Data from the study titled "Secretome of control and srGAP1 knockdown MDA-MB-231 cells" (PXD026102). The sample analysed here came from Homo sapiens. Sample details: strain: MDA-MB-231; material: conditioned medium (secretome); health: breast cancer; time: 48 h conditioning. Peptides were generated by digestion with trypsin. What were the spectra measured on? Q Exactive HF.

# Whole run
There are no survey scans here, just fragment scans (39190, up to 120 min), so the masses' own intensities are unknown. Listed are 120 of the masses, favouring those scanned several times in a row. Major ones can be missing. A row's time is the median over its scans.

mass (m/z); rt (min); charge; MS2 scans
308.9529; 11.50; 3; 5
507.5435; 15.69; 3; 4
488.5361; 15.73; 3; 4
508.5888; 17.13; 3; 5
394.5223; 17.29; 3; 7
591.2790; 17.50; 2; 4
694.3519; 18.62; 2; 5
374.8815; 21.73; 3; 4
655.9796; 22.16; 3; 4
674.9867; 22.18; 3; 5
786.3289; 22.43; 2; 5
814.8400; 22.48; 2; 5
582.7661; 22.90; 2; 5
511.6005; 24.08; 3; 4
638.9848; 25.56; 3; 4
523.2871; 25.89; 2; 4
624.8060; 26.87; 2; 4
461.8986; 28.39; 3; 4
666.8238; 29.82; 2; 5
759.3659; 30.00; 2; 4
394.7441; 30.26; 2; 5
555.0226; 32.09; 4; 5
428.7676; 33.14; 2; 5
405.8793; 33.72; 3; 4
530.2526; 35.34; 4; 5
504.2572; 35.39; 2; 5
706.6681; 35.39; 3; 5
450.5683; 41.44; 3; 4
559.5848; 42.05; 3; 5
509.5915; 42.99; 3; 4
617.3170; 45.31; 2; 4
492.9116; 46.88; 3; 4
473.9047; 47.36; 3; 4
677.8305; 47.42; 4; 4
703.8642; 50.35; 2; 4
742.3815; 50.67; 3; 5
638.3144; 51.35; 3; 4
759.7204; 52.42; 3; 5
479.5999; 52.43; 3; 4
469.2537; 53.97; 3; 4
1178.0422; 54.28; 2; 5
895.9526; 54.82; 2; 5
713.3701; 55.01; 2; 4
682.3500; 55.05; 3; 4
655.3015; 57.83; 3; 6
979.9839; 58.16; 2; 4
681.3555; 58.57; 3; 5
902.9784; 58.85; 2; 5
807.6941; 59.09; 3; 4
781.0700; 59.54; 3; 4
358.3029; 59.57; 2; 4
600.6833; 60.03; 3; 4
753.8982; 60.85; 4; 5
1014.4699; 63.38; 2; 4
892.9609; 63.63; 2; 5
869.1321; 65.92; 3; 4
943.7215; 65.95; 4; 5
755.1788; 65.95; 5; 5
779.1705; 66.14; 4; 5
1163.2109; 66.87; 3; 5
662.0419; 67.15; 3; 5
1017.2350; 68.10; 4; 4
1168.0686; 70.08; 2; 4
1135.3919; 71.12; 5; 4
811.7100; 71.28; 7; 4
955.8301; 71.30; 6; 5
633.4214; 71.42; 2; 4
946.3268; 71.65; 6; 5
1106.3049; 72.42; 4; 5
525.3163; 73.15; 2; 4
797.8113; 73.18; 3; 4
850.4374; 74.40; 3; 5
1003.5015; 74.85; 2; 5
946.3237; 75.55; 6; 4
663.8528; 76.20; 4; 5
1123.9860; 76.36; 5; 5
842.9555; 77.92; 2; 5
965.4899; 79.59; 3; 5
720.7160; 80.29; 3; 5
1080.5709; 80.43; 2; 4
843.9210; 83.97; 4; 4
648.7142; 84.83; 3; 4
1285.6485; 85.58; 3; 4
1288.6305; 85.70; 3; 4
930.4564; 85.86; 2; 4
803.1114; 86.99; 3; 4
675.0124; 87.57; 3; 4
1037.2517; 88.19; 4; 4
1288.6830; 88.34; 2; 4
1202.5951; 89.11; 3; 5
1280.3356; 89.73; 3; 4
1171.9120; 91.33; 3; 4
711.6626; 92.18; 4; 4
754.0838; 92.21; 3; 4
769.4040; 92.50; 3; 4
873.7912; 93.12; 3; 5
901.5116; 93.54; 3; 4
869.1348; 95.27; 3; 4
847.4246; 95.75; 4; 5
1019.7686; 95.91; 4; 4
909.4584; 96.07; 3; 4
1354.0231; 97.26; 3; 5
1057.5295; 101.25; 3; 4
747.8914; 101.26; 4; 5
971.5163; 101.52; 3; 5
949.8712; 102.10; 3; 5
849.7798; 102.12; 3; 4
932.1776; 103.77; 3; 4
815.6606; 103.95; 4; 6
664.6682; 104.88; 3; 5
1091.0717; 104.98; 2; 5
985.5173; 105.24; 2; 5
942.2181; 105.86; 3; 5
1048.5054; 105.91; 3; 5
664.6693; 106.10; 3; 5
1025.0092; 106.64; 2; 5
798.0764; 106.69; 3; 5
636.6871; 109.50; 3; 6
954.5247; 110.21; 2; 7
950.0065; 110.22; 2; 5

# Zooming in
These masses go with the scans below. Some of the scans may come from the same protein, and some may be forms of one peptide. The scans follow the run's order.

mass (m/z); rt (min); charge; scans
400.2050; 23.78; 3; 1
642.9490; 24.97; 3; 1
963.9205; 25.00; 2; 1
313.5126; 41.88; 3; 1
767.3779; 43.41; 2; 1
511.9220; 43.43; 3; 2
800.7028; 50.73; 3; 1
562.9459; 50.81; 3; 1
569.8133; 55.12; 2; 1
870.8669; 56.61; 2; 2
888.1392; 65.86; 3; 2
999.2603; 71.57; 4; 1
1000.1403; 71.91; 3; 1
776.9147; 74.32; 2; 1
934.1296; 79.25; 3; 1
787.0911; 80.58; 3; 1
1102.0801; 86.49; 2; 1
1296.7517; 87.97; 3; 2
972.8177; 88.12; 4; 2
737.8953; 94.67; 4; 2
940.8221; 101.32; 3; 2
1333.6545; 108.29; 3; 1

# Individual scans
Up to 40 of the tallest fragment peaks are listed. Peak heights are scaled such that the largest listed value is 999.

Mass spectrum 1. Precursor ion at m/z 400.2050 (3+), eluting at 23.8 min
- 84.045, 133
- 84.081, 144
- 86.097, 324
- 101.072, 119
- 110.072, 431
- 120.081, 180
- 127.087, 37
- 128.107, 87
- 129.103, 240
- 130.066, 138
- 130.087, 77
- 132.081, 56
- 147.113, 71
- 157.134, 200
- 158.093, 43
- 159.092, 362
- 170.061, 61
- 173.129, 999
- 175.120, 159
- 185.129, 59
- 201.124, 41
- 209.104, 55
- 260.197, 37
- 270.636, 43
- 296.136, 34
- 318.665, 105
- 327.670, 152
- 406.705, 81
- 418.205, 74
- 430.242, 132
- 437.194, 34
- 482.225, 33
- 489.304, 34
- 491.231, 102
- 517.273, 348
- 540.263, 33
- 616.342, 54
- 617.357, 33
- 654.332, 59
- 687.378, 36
Call: TVWSAHSGPTR (0.99)
Source protein: Proprotein convertase subtilisin/kexin type 9 (PCSK9, Q8NBP7)
Matched peaks:
mz,ion
110.07,imm H
158.09,y1-NH3
159.09,imm W
173.13,a2
175.12,y1
201.12,b2
209.10,internal-AH
296.14,internal-SAH
318.67,y6-H2O++
327.67,y6++
406.71,y8++
430.24,y4
491.23,y9-NH3++
517.27,y5
654.33,y6

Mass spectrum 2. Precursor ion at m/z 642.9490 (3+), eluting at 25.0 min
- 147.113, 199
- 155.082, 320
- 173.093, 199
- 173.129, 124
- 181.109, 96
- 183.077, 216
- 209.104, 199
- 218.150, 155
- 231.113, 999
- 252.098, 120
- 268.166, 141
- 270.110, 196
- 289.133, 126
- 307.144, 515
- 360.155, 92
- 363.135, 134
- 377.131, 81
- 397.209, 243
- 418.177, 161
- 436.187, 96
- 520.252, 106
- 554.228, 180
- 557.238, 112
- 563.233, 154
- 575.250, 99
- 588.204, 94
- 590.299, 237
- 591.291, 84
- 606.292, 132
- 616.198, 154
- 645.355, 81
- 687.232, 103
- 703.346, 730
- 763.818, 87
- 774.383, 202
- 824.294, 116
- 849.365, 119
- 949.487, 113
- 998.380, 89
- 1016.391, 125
Call: EASIHASC[+57.0215]C[+57.0215]HAPGLEC[+57.0215]K (0.99)
Source protein: Proprotein convertase subtilisin/kexin type 9 (PCSK9, Q8NBP7)
Matched peaks:
mz,ion
147.11,y1
155.08,internal-PG
173.09,a2
181.11,internal-HA-CO
183.08,b2-H2O
209.10,internal-HA
268.17,internal-PGL
270.11,b3-H2O
289.13,y2-H2O
307.14,y2
397.21,internal-PGLE
418.18,y3-H2O
436.19,y3
520.25,b5-H2O
557.24,internal-PGLEC[+57.0215]
591.29,b6-H2O
606.29,y5
703.35,y6
763.82,y13++
774.38,y7
998.38,b9-H2O
1016.39,b9

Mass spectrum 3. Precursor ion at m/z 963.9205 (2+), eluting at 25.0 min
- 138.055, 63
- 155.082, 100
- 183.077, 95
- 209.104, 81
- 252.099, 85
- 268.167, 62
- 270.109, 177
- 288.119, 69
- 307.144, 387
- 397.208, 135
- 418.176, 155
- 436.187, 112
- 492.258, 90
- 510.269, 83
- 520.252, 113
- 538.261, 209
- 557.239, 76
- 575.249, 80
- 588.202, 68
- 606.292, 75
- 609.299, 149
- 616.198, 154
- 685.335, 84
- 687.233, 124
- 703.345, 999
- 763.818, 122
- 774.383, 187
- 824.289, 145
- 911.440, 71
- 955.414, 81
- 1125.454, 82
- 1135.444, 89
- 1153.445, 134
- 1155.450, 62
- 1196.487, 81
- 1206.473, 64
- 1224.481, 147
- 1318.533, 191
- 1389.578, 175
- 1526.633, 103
The same neutral mass as scan 2, at another charge and at about the same time. The peaks in common include scan 2's y2, y3, y5, y6, y7 and y13++.
Call: EASIHASC[+57.0215]C[+57.0215]HAPGLEC[+57.0215]K (0.99)
Source protein: Proprotein convertase subtilisin/kexin type 9 (PCSK9, Q8NBP7)
Matched peaks:
mz,ion
155.08,internal-PG
183.08,b2-H2O
209.10,internal-HA
268.17,internal-PGL
270.11,b3-H2O
288.12,b3
307.14,y2
397.21,internal-PGLE
418.18,y3-H2O
436.19,y3
510.27,a5
520.25,b5-H2O
538.26,b5
557.24,internal-PGLEC[+57.0215]
606.29,y5
609.30,b6
685.34,y6-H2O
703.35,y6
763.82,y13++
774.38,y7
911.44,y8
1125.45,a10
1135.44,b10-H2O
1153.45,b10
1196.49,a11
1206.47,b11-H2O
1224.48,b11
1318.53,y11
1389.58,y12
1526.63,y13

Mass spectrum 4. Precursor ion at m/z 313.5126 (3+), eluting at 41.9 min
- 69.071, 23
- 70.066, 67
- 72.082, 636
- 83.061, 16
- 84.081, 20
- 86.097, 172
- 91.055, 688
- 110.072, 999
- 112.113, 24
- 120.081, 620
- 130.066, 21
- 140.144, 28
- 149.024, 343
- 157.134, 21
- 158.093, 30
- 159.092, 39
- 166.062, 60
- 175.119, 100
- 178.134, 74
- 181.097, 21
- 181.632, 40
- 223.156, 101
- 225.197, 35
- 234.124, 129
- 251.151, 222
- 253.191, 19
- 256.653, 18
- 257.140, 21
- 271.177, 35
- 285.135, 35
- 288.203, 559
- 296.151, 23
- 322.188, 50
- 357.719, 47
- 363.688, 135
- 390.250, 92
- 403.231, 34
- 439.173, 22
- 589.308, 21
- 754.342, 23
Call: VLHWDLR (0.99)
Source protein: Matrix remodeling-associated protein 8 (MXRA8, Q9BRK3)
Matched peaks:
mz,ion
72.08,imm V
86.10,imm L/I
110.07,imm H
158.09,y1-NH3
159.09,imm W
175.12,y1
223.16,internal-LH-CO
251.15,internal-LH
271.18,y2-NH3
288.20,y2
363.69,y5++
403.23,y3
439.17,internal-HWD
589.31,y4

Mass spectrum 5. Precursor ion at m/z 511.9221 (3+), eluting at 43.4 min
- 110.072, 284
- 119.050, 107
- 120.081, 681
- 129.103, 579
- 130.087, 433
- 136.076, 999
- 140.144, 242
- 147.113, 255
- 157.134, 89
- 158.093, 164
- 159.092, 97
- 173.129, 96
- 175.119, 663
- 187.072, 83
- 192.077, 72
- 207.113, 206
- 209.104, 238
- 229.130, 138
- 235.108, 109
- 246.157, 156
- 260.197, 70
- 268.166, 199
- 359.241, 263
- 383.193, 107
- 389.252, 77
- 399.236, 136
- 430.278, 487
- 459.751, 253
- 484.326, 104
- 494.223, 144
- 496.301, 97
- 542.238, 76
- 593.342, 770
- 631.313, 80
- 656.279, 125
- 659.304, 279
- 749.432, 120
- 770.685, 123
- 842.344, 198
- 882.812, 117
Call: AHN[+0.9840]AFGGEGVYAIAR (0.95)
Source protein: Proprotein convertase subtilisin/kexin type 9 (PCSK9, Q8NBP7)
Matched peaks:
mz,ion
110.07,imm H
120.08,imm F
136.08,imm Y
158.09,y1-NH3
175.12,y1
187.07,internal-N[+0.9840]A
207.11,internal-YA-CO
209.10,b2
229.13,y2-NH3
235.11,internal-YA
246.16,y2
359.24,y3
430.28,y4
542.24,b5
593.34,y5
656.28,b7
749.43,y7
842.34,b9

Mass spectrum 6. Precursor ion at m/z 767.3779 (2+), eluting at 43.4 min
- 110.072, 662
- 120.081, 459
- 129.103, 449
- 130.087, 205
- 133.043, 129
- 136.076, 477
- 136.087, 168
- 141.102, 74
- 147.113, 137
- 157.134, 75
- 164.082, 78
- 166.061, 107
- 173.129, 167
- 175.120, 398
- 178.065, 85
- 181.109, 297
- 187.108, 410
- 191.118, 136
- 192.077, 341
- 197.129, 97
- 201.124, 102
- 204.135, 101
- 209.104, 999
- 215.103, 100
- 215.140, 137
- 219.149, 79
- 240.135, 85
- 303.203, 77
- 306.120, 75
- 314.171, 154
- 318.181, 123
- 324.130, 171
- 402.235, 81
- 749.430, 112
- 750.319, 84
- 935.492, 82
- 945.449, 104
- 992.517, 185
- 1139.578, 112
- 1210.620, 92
Same neutral mass as scan 5, at another charge and at about the same time. Shared peaks include that scan's b2, y1 and y7.
Call: AHN[+0.9840]AFGGEGVYAIAR (0.99)
Source protein: Proprotein convertase subtilisin/kexin type 9 (PCSK9, Q8NBP7)
Matched peaks:
mz,ion
110.07,imm H
120.08,imm F
136.08,imm Y
175.12,y1
181.11,a2
209.10,b2
306.12,b3-H2O
324.13,b3
749.43,y7
935.49,y9
992.52,y10
1139.58,y11
1210.62,y12

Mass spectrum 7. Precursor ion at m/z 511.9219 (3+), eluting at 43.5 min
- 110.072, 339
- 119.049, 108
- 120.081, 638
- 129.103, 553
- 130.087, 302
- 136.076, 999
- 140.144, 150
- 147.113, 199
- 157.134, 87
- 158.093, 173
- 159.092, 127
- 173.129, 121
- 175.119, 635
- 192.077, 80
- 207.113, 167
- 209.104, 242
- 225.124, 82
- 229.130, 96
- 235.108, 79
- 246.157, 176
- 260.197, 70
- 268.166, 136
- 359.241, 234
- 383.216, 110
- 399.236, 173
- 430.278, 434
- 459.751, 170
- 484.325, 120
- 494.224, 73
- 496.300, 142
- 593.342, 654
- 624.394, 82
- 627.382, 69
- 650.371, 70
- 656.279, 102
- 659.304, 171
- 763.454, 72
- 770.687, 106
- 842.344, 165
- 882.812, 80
The same precursor as scan 5 and at about the same time. The peaks in common include scan 5's b2, b7, b9, y1, y2, y3, y4 and y5.
Call: AHN[+0.9840]AFGGEGVYAIAR (0.90)
Source protein: Proprotein convertase subtilisin/kexin type 9 (PCSK9, Q8NBP7)
Matched peaks:
mz,ion
110.07,imm H
120.08,imm F
136.08,imm Y
158.09,y1-NH3
175.12,y1
207.11,internal-YA-CO
209.10,b2
229.13,y2-NH3
235.11,internal-YA
246.16,y2
359.24,y3
430.28,y4
593.34,y5
656.28,b7
842.34,b9

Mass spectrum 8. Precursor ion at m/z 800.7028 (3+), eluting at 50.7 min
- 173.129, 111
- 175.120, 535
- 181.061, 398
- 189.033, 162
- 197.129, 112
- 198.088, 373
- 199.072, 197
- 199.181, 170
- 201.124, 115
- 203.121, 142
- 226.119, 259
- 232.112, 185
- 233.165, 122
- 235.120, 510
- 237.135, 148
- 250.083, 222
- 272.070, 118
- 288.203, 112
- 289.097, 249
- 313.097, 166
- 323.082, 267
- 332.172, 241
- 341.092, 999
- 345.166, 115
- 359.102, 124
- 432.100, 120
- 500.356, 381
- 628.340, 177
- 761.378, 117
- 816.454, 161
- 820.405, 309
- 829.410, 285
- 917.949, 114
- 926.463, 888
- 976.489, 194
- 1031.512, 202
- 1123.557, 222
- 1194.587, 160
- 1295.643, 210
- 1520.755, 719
Call: unidentified

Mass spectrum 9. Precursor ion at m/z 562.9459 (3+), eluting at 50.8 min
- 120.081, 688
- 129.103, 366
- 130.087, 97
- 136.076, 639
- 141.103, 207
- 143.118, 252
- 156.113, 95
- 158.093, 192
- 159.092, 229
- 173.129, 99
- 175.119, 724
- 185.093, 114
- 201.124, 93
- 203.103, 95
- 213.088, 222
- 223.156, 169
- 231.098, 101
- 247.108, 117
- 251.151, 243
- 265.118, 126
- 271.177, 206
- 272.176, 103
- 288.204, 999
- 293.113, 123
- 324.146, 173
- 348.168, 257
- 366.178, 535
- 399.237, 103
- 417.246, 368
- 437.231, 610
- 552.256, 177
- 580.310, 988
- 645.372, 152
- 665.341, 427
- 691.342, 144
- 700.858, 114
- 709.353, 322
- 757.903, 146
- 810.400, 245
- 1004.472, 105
Call: LWHLDPDTEYEIR (0.99)
Source protein: Receptor-type tyrosine-protein phosphatase kappa (PTPRK, Q15262)
Matched peaks:
mz,ion
136.08,imm Y
158.09,y1-NH3
159.09,imm W
175.12,y1
185.09,internal-DP-CO
203.10,internal-TE-CO
213.09,internal-DP
223.16,internal-HL-CO
231.10,internal-TE
251.15,internal-HL
265.12,internal-EY-CO
271.18,y2-NH3
272.18,a2
288.20,y2
293.11,internal-EY
324.15,internal-WH
366.18,internal-HLD
399.24,y3-H2O
417.25,y3
437.23,b3
552.26,internal-WHLD
580.31,y4
665.34,b5
691.34,y5-H2O
709.35,y5
810.40,y6
1004.47,y8-H2O

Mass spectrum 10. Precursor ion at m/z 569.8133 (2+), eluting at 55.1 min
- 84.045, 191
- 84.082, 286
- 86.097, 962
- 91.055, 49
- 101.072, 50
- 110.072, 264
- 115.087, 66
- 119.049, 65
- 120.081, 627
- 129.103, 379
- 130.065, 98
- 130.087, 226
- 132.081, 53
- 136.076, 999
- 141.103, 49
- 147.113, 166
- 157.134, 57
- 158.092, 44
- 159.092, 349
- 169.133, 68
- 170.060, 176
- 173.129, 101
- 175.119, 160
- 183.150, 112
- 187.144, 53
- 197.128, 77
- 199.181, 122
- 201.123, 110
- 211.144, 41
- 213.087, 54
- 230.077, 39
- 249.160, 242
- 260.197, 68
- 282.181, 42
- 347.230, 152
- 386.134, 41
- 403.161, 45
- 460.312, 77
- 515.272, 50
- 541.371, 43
Call: IYWTDISLK (0.95)
Source protein: Low-density lipoprotein receptor-related protein 6 (LRP6, O75581)
Matched peaks:
mz,ion
84.08,imm K-NH3
86.10,imm L/I
129.10,y1-H2O
130.09,y1-NH3
136.08,imm Y
147.11,y1
159.09,imm W
173.13,internal-IS-CO
201.12,internal-IS
249.16,a2
260.20,y2
347.23,y3
403.16,internal-WTD
460.31,y4

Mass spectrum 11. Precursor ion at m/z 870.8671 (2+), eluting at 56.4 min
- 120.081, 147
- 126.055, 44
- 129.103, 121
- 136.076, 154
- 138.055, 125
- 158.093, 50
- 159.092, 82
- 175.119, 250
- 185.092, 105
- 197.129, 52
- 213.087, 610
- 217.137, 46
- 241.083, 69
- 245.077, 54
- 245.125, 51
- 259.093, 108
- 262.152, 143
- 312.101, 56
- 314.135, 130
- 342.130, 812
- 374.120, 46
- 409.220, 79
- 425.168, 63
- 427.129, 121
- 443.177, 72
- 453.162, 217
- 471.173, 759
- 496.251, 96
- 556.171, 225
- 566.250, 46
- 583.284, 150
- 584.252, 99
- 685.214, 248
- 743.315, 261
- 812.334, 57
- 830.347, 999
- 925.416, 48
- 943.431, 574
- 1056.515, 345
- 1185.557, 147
Call: C[+39.9949]APDEELLSC[+57.0215]SSFSR (0.70)
Source protein: Proprotein convertase subtilisin/kexin type 9 (PCSK9, Q8NBP7), if the peptide is right
Matched peaks:
mz,ion
120.08,imm F
158.09,y1-NH3
175.12,y1
185.09,internal-PD-CO
213.09,internal-PD
241.08,internal-EE-H2O
245.08,internal-DE
245.13,y2-NH3
259.09,internal-EE
262.15,y2
312.10,b3
342.13,internal-PDE
374.12,internal-DEE
409.22,y3
427.13,b4
471.17,internal-PDEE
496.25,y4
556.17,b5
583.28,y5
685.21,b6
743.32,y6
812.33,y7-H2O
830.35,y7
925.42,y8-H2O
943.43,y8
1056.52,y9
1185.56,y10

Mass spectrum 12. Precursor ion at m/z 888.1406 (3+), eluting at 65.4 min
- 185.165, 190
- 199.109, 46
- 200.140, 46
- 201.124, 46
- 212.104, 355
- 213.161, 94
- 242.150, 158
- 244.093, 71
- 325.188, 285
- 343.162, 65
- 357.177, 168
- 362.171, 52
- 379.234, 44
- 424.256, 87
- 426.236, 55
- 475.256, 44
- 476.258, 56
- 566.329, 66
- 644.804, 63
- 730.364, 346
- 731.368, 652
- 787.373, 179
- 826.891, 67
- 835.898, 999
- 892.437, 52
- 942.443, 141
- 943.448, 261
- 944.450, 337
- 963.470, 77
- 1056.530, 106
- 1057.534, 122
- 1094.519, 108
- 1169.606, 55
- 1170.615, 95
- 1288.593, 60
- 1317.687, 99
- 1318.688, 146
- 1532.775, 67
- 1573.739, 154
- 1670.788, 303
Call: VLTPNLVAALPPSTH[+57.0215]GAGWQLFC[+57.0215]R (0.35)
Source protein: Proprotein convertase subtilisin/kexin type 9 (PCSK9, Q8NBP7), if the peptide is right
Matched peaks:
mz,ion
185.17,a2
213.16,b2
242.15,internal-VAA
325.19,internal-PNL
379.23,internal-ALPP
424.26,internal-PNLV
426.24,internal-LTPN
566.33,internal-PNLVAA
644.80,y10++
787.37,y13++
826.89,y14-H2O++
835.90,y14++
892.44,y15++
963.47,y17++
1094.52,y9
1288.59,y10
1573.74,y13
1670.79,y14

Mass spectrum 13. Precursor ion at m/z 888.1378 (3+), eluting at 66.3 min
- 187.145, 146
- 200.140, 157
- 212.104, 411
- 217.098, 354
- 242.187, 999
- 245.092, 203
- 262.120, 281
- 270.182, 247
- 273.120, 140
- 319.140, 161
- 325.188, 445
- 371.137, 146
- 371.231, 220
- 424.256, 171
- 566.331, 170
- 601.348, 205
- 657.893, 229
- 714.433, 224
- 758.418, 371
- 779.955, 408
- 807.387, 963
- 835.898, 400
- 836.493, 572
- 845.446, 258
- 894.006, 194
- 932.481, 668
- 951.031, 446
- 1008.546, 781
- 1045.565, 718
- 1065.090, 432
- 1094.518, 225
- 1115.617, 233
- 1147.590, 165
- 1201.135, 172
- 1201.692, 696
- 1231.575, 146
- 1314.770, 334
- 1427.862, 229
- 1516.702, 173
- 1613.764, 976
Call: [+57.0215]-VLTPNLVAALPPSTHGAGWQLFC[+57.0215]R (0.35)
Source protein: Proprotein convertase subtilisin/kexin type 9 (PCSK9, Q8NBP7), if the peptide is right
Matched peaks:
mz,ion
242.19,a2
270.18,b2
325.19,internal-PNL
371.23,b3
424.26,internal-PNLV
566.33,internal-PNLVAA
807.39,y14++
1094.52,y9
1231.58,y10
1516.70,y13
1613.76,y14

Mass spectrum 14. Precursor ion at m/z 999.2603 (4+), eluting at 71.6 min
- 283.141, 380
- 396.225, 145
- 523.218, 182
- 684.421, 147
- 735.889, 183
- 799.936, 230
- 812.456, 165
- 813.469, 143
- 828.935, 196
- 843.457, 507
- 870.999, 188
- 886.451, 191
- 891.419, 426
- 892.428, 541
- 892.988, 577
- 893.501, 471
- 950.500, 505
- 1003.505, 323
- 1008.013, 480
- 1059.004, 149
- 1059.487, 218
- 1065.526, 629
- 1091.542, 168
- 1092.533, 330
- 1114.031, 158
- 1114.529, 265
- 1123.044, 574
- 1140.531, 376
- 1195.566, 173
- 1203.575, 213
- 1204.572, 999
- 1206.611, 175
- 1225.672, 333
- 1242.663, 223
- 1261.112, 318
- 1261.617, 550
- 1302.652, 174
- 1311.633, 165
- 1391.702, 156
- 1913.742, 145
Call: NVSIGIVGKDLEFTIYDDDDVSPFLEGLEERPQRK (0.90)
Source protein: Proteasome subunit alpha type-1 (PSMA1, P25786)
Matched peaks:
mz,ion
283.14,b3-H2O
396.23,b4-H2O
684.42,y5
799.94,y13++
813.47,y6
843.46,y14++
892.99,y15++
950.50,y16++
1008.01,y17++
1065.53,y18++
1114.03,y19-H2O++
1114.53,y19-NH3++
1123.04,y19++
1195.57,y20-H2O++
1204.57,y20++
1225.67,b12
1261.11,y21++
1261.62,y21++ isotope
1311.63,y22++

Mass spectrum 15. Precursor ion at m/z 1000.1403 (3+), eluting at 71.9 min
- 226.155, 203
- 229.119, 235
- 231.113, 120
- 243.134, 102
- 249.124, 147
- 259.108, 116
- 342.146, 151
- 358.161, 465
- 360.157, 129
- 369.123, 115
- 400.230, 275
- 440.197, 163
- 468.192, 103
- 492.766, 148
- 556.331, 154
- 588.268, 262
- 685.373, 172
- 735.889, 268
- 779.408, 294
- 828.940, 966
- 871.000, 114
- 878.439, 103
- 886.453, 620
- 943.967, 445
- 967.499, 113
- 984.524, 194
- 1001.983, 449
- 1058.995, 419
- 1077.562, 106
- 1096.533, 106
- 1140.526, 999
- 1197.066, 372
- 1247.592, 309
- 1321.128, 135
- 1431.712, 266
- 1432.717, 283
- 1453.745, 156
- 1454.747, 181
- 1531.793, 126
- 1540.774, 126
Call: DLEFTIYDDDDVSPFLEGLEERPQR (0.99)
Source protein: Proteasome subunit alpha type-1 (PSMA1, P25786)
Matched peaks:
mz,ion
229.12,b2
231.11,internal-FT-H2O
243.13,internal-LE
249.12,internal-FT
358.16,b3
400.23,y3
492.77,y8++
556.33,y4
588.27,b5-H2O
685.37,y5
735.89,y12++
779.41,y13++
828.94,y14++
886.45,y15++
943.97,y16++
967.50,y8-NH3
984.52,y8
1059.00,y18++
1096.53,y9-NH3
1140.53,y19++
1197.07,y20++
1247.59,y21++
1321.13,y22++
1453.75,y12-NH3
1454.75,y12-NH3 isotope
1540.77,y13-NH3

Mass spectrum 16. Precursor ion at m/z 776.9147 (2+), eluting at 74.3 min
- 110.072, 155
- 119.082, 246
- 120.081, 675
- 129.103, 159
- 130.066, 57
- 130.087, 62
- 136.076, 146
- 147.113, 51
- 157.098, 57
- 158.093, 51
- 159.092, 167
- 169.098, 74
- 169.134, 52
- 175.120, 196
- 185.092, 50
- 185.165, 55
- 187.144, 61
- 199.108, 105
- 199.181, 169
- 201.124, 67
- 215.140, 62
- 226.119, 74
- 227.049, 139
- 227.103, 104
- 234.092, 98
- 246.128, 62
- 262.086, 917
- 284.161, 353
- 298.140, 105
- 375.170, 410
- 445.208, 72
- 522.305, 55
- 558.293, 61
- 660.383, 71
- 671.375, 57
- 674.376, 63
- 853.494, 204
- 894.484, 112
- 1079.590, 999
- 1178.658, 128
Call: TC[+57.0215]IVPEAFLLFSR (0.99)
Source protein: Low-density lipoprotein receptor-related protein 6 (LRP6, O75581)
Matched peaks:
mz,ion
120.08,imm F
158.09,y1-NH3
175.12,y1
199.11,internal-PE-CO
227.10,internal-PE
234.09,a2
262.09,b2
298.14,internal-PEA
375.17,b3
445.21,internal-PEAF
522.31,y4
558.29,internal-PEAFL
671.38,internal-PEAFLL
853.49,y7
1079.59,y9
1178.66,y10

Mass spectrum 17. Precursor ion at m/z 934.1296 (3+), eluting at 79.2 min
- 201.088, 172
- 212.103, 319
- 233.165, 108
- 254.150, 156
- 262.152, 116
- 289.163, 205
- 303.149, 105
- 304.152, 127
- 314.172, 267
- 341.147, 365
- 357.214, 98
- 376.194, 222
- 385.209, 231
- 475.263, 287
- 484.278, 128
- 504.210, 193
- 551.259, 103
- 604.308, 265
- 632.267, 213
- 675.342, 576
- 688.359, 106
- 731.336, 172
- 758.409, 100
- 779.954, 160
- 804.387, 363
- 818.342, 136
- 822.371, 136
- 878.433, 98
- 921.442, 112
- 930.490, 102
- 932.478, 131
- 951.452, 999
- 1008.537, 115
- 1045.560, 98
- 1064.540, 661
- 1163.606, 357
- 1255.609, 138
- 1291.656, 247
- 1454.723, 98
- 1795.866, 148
Call: AELAVSTFWPNEYQVIFEAEVSGGR via the M+1 peak (0.90); else AELAVSTFWPN[+0.9840]EYQVIFEAEVSGGR (0.10)
Source protein: Receptor-type tyrosine-protein phosphatase kappa (PTPRK, Q15262)
Matched peaks (top candidate):
mz,ion
201.09,b2
212.10,internal-PN
289.16,y3
314.17,b3
341.15,internal-PNE
357.21,a4
376.19,y4
385.21,b4
475.26,y5
484.28,b5
504.21,internal-PNEY
604.31,y6
632.27,internal-PNEYQ
675.34,y7
731.34,internal-PNEYQV
804.39,y8
951.45,y9
1064.54,y10
1163.61,y11
1291.66,y12
1454.72,y13

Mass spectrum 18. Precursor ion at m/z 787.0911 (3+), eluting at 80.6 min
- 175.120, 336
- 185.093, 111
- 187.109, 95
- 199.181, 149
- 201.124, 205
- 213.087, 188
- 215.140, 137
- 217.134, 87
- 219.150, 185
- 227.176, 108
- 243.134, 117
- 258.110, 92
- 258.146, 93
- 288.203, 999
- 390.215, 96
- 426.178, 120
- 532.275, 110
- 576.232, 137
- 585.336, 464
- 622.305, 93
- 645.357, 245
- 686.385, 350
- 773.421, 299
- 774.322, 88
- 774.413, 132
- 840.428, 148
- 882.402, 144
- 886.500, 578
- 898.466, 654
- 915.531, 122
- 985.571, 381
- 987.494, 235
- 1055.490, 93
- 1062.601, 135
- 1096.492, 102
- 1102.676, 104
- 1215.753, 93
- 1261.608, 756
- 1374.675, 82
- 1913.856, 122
Call: RISLDTPDFTDIVLQLEDIR (0.99)
Source protein: Low-density lipoprotein receptor-related protein 6 (LRP6, O75581)
Matched peaks:
mz,ion
175.12,y1
185.09,internal-PD-CO
201.12,internal-IS
213.09,internal-PD
215.14,internal-LE-CO
243.13,internal-LE
288.20,y2
532.28,y4
576.23,internal-PDFTD
585.34,b5
622.31,b11-H2O++
645.36,y5
686.39,b6
773.42,y6
886.50,y7
898.47,b8
985.57,y8
1261.61,b11

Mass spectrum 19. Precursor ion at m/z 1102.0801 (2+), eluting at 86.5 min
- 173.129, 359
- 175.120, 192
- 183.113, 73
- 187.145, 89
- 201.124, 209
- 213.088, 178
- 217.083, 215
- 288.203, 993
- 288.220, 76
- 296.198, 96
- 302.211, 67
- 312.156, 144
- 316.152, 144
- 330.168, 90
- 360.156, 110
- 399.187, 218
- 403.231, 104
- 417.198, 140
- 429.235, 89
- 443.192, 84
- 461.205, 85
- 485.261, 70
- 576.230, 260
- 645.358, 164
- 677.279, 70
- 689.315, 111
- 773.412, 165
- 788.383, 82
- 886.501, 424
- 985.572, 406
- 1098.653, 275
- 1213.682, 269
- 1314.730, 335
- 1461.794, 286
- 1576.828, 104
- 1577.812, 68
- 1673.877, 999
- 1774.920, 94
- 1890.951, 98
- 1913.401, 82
Against scan 18, this peptide measures about 156.11 Da lighter. Shared peaks include scan 18's y1, y2, y5, y6, y7 and y8. Shifted by that mass: scan 18's b5 to 429.24 (b4 here).
Call: ISLDTPDFTDIVLQLEDIR (0.99)
Source protein: Low-density lipoprotein receptor-related protein 6 (LRP6, O75581)
Matched peaks:
mz,ion
173.13,a2
175.12,y1
183.11,b2-H2O
201.12,b2
213.09,internal-PD
217.08,internal-DT
288.20,y2
296.20,b3-H2O
312.16,internal-LDT-H2O
316.15,internal-SLD
330.17,internal-LDT
360.16,internal-PDF
403.23,y3
417.20,internal-SLDT
429.24,b4
461.21,internal-TPDF
576.23,internal-PDFTD
645.36,y5
689.32,internal-PDFTDI
773.41,y6
886.50,y7
985.57,y8
1098.65,y9
1213.68,y10
1314.73,y11
1461.79,y12
1576.83,y13
1673.88,y14
1774.92,y15

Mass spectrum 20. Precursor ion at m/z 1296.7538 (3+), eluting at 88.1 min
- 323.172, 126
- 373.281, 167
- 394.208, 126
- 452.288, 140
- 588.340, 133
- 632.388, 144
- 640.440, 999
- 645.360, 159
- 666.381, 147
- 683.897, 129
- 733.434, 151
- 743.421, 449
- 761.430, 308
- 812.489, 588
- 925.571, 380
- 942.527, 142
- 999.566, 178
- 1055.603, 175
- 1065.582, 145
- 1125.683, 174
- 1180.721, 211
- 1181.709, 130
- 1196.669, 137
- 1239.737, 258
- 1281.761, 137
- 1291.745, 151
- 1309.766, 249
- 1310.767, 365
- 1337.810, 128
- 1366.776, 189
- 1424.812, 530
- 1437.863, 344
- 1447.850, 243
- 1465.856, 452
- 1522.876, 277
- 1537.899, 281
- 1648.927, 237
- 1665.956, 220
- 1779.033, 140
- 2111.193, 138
Call: EPPRPIAPPQLLGVGPTYLLIQLNANSIIGDGPIILK (0.99)
Source protein: Receptor-type tyrosine-protein phosphatase kappa (PTPRK, Q15262)
Matched peaks:
mz,ion
323.17,internal-PPQ
373.28,y3
394.21,internal-APPQ
452.29,internal-PQLL
588.34,internal-PTYLL
632.39,internal-PPRPIA
640.44,y6
683.90,b13++
733.43,b14++
743.42,b7-H2O
761.43,b7
812.49,y8
925.57,y9
942.53,b18++
1055.60,b20++
1065.58,b10-H2O
1125.68,y11
1196.67,b11
1239.74,y12
1281.76,a12
1291.75,b12-H2O
1309.77,b12
1310.77,y13
1366.78,b13
1424.81,y14
1437.86,a14
1447.85,b14-H2O
1465.86,b14
1522.88,b15
1537.90,y15
1648.93,y16-NH3
1665.96,y16
1779.03,y17

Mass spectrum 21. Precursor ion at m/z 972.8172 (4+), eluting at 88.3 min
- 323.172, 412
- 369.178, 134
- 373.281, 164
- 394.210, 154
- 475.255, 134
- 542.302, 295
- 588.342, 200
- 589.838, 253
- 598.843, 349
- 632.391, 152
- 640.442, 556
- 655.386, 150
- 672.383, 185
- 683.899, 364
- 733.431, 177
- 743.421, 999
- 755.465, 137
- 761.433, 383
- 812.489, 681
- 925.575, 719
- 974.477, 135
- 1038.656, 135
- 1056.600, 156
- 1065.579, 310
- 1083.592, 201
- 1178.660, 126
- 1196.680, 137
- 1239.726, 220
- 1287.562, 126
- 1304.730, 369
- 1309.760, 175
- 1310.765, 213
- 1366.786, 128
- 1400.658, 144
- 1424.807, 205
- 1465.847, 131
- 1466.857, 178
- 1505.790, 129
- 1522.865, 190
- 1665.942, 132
The same neutral mass as scan 20, in a different charge state and at about the same time. Recurring here: scan 20's y3, y6, y8, y9, y12, y13, y14 and y16.
Call: EPPRPIAPPQLLGVGPTYLLIQLNANSIIGDGPIILK (0.90)
Source protein: Receptor-type tyrosine-protein phosphatase kappa (PTPRK, Q15262)
Matched peaks:
mz,ion
323.17,internal-PPQ
373.28,y3
394.21,internal-APPQ
475.26,internal-PTYL
542.30,b10++
588.34,internal-PTYLL
589.84,b11-H2O++
598.84,b11++
632.39,internal-PPRPIA
640.44,y6
655.39,b12++
672.38,b6-H2O
683.90,b13++
733.43,b14++
743.42,b7-H2O
755.47,y7
761.43,b7
812.49,y8
925.58,y9
1038.66,y10
1065.58,b10-H2O
1083.59,b10
1178.66,b11-H2O
1196.68,b11
1239.73,y12
1309.76,b12
1310.77,y13
1366.79,b13
1424.81,y14
1465.85,b14
1466.86,b14 isotope
1522.87,b15
1665.94,y16

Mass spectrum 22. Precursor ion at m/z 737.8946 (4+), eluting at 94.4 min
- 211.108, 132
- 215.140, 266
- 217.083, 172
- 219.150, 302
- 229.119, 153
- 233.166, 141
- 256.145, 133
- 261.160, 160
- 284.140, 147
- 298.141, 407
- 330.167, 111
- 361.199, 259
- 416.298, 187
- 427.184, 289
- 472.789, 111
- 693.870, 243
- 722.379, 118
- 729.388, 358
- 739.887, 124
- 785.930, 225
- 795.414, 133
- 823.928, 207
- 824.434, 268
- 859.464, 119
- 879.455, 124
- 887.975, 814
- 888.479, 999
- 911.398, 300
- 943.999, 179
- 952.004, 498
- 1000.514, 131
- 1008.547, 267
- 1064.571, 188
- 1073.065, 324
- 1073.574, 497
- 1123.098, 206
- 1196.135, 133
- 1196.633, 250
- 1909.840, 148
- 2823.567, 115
Call: [+42.0106]-SVSEIFVELQGFLAAEQDIREEIRK (0.90)
Source protein: Translin (TSN, Q15631)
Matched peaks:
mz,ion
211.11,b2-H2O
217.08,internal-SE
229.12,b2
233.17,internal-IF-CO
261.16,internal-IF
298.14,b3-H2O
330.17,internal-SEI
416.30,y3
427.18,b4-H2O
693.87,y11++
729.39,y12++
785.93,y13++
859.46,y14++
879.46,y15-NH3++
887.98,y15++
888.48,y15++ isotope
952.00,y16++
1008.55,y17++
1073.07,y18++
1073.57,y18++ isotope
1196.14,y20++
1196.63,y20++ isotope

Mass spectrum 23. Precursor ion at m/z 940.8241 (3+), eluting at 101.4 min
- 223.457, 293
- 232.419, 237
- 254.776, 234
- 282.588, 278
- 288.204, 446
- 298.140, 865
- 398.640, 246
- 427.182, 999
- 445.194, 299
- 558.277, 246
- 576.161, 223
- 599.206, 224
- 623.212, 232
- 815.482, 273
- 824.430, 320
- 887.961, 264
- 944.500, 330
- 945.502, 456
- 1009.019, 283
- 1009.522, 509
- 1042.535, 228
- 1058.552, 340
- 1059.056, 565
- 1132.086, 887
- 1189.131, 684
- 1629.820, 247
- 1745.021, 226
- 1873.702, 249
Against scan 22, this peptide measures about 128.10 Da lighter. Moved by the same mass, divided by the ion's charge: scan 22's y3 to 288.20 (y2 here), y16++ to 887.96 (y15++ here), y17++ to 944.50 (y16++ here), y18++ to 1009.02 (y17++ here), y20++ to 1132.09 (y19++ here).
Call: [+42.0106]-SVSEIFVELQGFLAAEQDIREEIR (0.90)
Source protein: Translin (TSN, Q15631)
Matched peaks:
mz,ion
288.20,y2
298.14,b3-H2O
427.18,b4-H2O
445.19,b4
558.28,b5
815.48,y6
887.96,y15++
944.50,y16++
1009.02,y17++
1009.52,y17++ isotope
1058.55,y8
1132.09,y19++
1629.82,y14-NH3

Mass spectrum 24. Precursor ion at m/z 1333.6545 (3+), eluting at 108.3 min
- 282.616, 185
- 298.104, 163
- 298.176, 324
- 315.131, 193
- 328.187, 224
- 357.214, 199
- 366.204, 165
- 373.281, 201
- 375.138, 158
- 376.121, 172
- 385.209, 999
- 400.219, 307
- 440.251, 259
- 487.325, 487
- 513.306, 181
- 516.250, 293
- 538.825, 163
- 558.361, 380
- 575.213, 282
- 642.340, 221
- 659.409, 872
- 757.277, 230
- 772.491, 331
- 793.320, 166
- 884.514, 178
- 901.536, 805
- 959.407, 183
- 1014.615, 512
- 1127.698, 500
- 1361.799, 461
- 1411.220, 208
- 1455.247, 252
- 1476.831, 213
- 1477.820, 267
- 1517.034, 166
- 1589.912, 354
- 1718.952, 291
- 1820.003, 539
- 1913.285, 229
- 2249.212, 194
Call: DVLGMAQDEMAQAFEDWNKTELDSFLIEITANILK (0.99)
Source protein: 6-phosphogluconate dehydrogenase, decarboxylating (PGD, P52209)
Matched peaks:
mz,ion
315.13,internal-AQD
328.19,b3
357.21,a4
373.28,y3
385.21,b4
400.22,internal-ITAN
487.33,y4
516.25,b5
558.36,y5
659.41,y6
772.49,y7
884.51,y8-NH3
901.54,y8
959.41,b9
1014.62,y9
1127.70,y10
1361.80,y12
1411.22,y24-NH3++
1455.25,y25++
1476.83,y13
1589.91,y14
1718.95,y15
1820.00,y16

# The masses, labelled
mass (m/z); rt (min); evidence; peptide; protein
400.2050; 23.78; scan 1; TVWSAHSGPTR; PCSK9
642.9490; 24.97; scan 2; EASIHASC[+57.0215]C[+57.0215]HAPGLEC[+57.0215]K; PCSK9
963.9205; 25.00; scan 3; EASIHASC[+57.0215]C[+57.0215]HAPGLEC[+57.0215]K; PCSK9
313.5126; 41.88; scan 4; VLHWDLR; MXRA8
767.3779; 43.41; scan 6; AHN[+0.9840]AFGGEGVYAIAR; PCSK9
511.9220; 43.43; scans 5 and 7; AHN[+0.9840]AFGGEGVYAIAR; PCSK9
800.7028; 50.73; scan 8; unassigned; -
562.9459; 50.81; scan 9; LWHLDPDTEYEIR; PTPRK
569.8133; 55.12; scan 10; IYWTDISLK; LRP6
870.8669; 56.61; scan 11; C[+39.9949]APDEELLSC[+57.0215]SSFSR (uncertain); PCSK9, if the peptide is right
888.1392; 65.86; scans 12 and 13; [+57.0215]-VLTPNLVAALPPSTHGAGWQLFC[+57.0215]R (only a guess); PCSK9, if the peptide is right
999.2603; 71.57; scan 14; NVSIGIVGKDLEFTIYDDDDVSPFLEGLEERPQRK; PSMA1
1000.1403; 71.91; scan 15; DLEFTIYDDDDVSPFLEGLEERPQR; PSMA1
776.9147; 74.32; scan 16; TC[+57.0215]IVPEAFLLFSR; LRP6
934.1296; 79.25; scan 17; AELAVSTFWPNEYQVIFEAEVSGGR via the M+1 peak; PTPRK
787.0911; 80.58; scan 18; RISLDTPDFTDIVLQLEDIR; LRP6
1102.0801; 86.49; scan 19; ISLDTPDFTDIVLQLEDIR; LRP6
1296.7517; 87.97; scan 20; EPPRPIAPPQLLGVGPTYLLIQLNANSIIGDGPIILK; PTPRK
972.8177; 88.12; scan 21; EPPRPIAPPQLLGVGPTYLLIQLNANSIIGDGPIILK; PTPRK
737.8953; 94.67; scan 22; [+42.0106]-SVSEIFVELQGFLAAEQDIREEIRK; TSN
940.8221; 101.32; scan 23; [+42.0106]-SVSEIFVELQGFLAAEQDIREEIR; TSN
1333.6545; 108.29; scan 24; DVLGMAQDEMAQAFEDWNKTELDSFLIEITANILK; PGD

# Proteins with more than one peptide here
- Scans 1, 2, 3, 5, 6 and 7: 3 peptides of Proprotein convertase subtilisin/kexin type 9 (PCSK9, Q8NBP7). These scans cover residues 459-469, 511-525 and 593-609 of its 692 residues. Scans 11, 12 and 13 may belong here too.
- Scans 9, 17, 20 and 21: 3 peptides of Receptor-type tyrosine-protein phosphatase kappa (PTPRK, Q15262). These scans cover residues 152-176, 290-326 and 350-362 of its 1439 residues.
- Scans 10, 16, 18 and 19: 4 peptides of Low-density lipoprotein receptor-related protein 6 (LRP6, O75581). These scans cover residues 341-360, 626-638 and 676-684 of its 1613 residues.
- Scans 14 and 15: 2 peptides of Proteasome subunit alpha type-1 (PSMA1, P25786). These scans cover residues 209-243 of its 263 residues.
- Scans 22 and 23: 2 peptides of Translin (TSN, Q15631). These scans cover residues 2-26 of its 228 residues.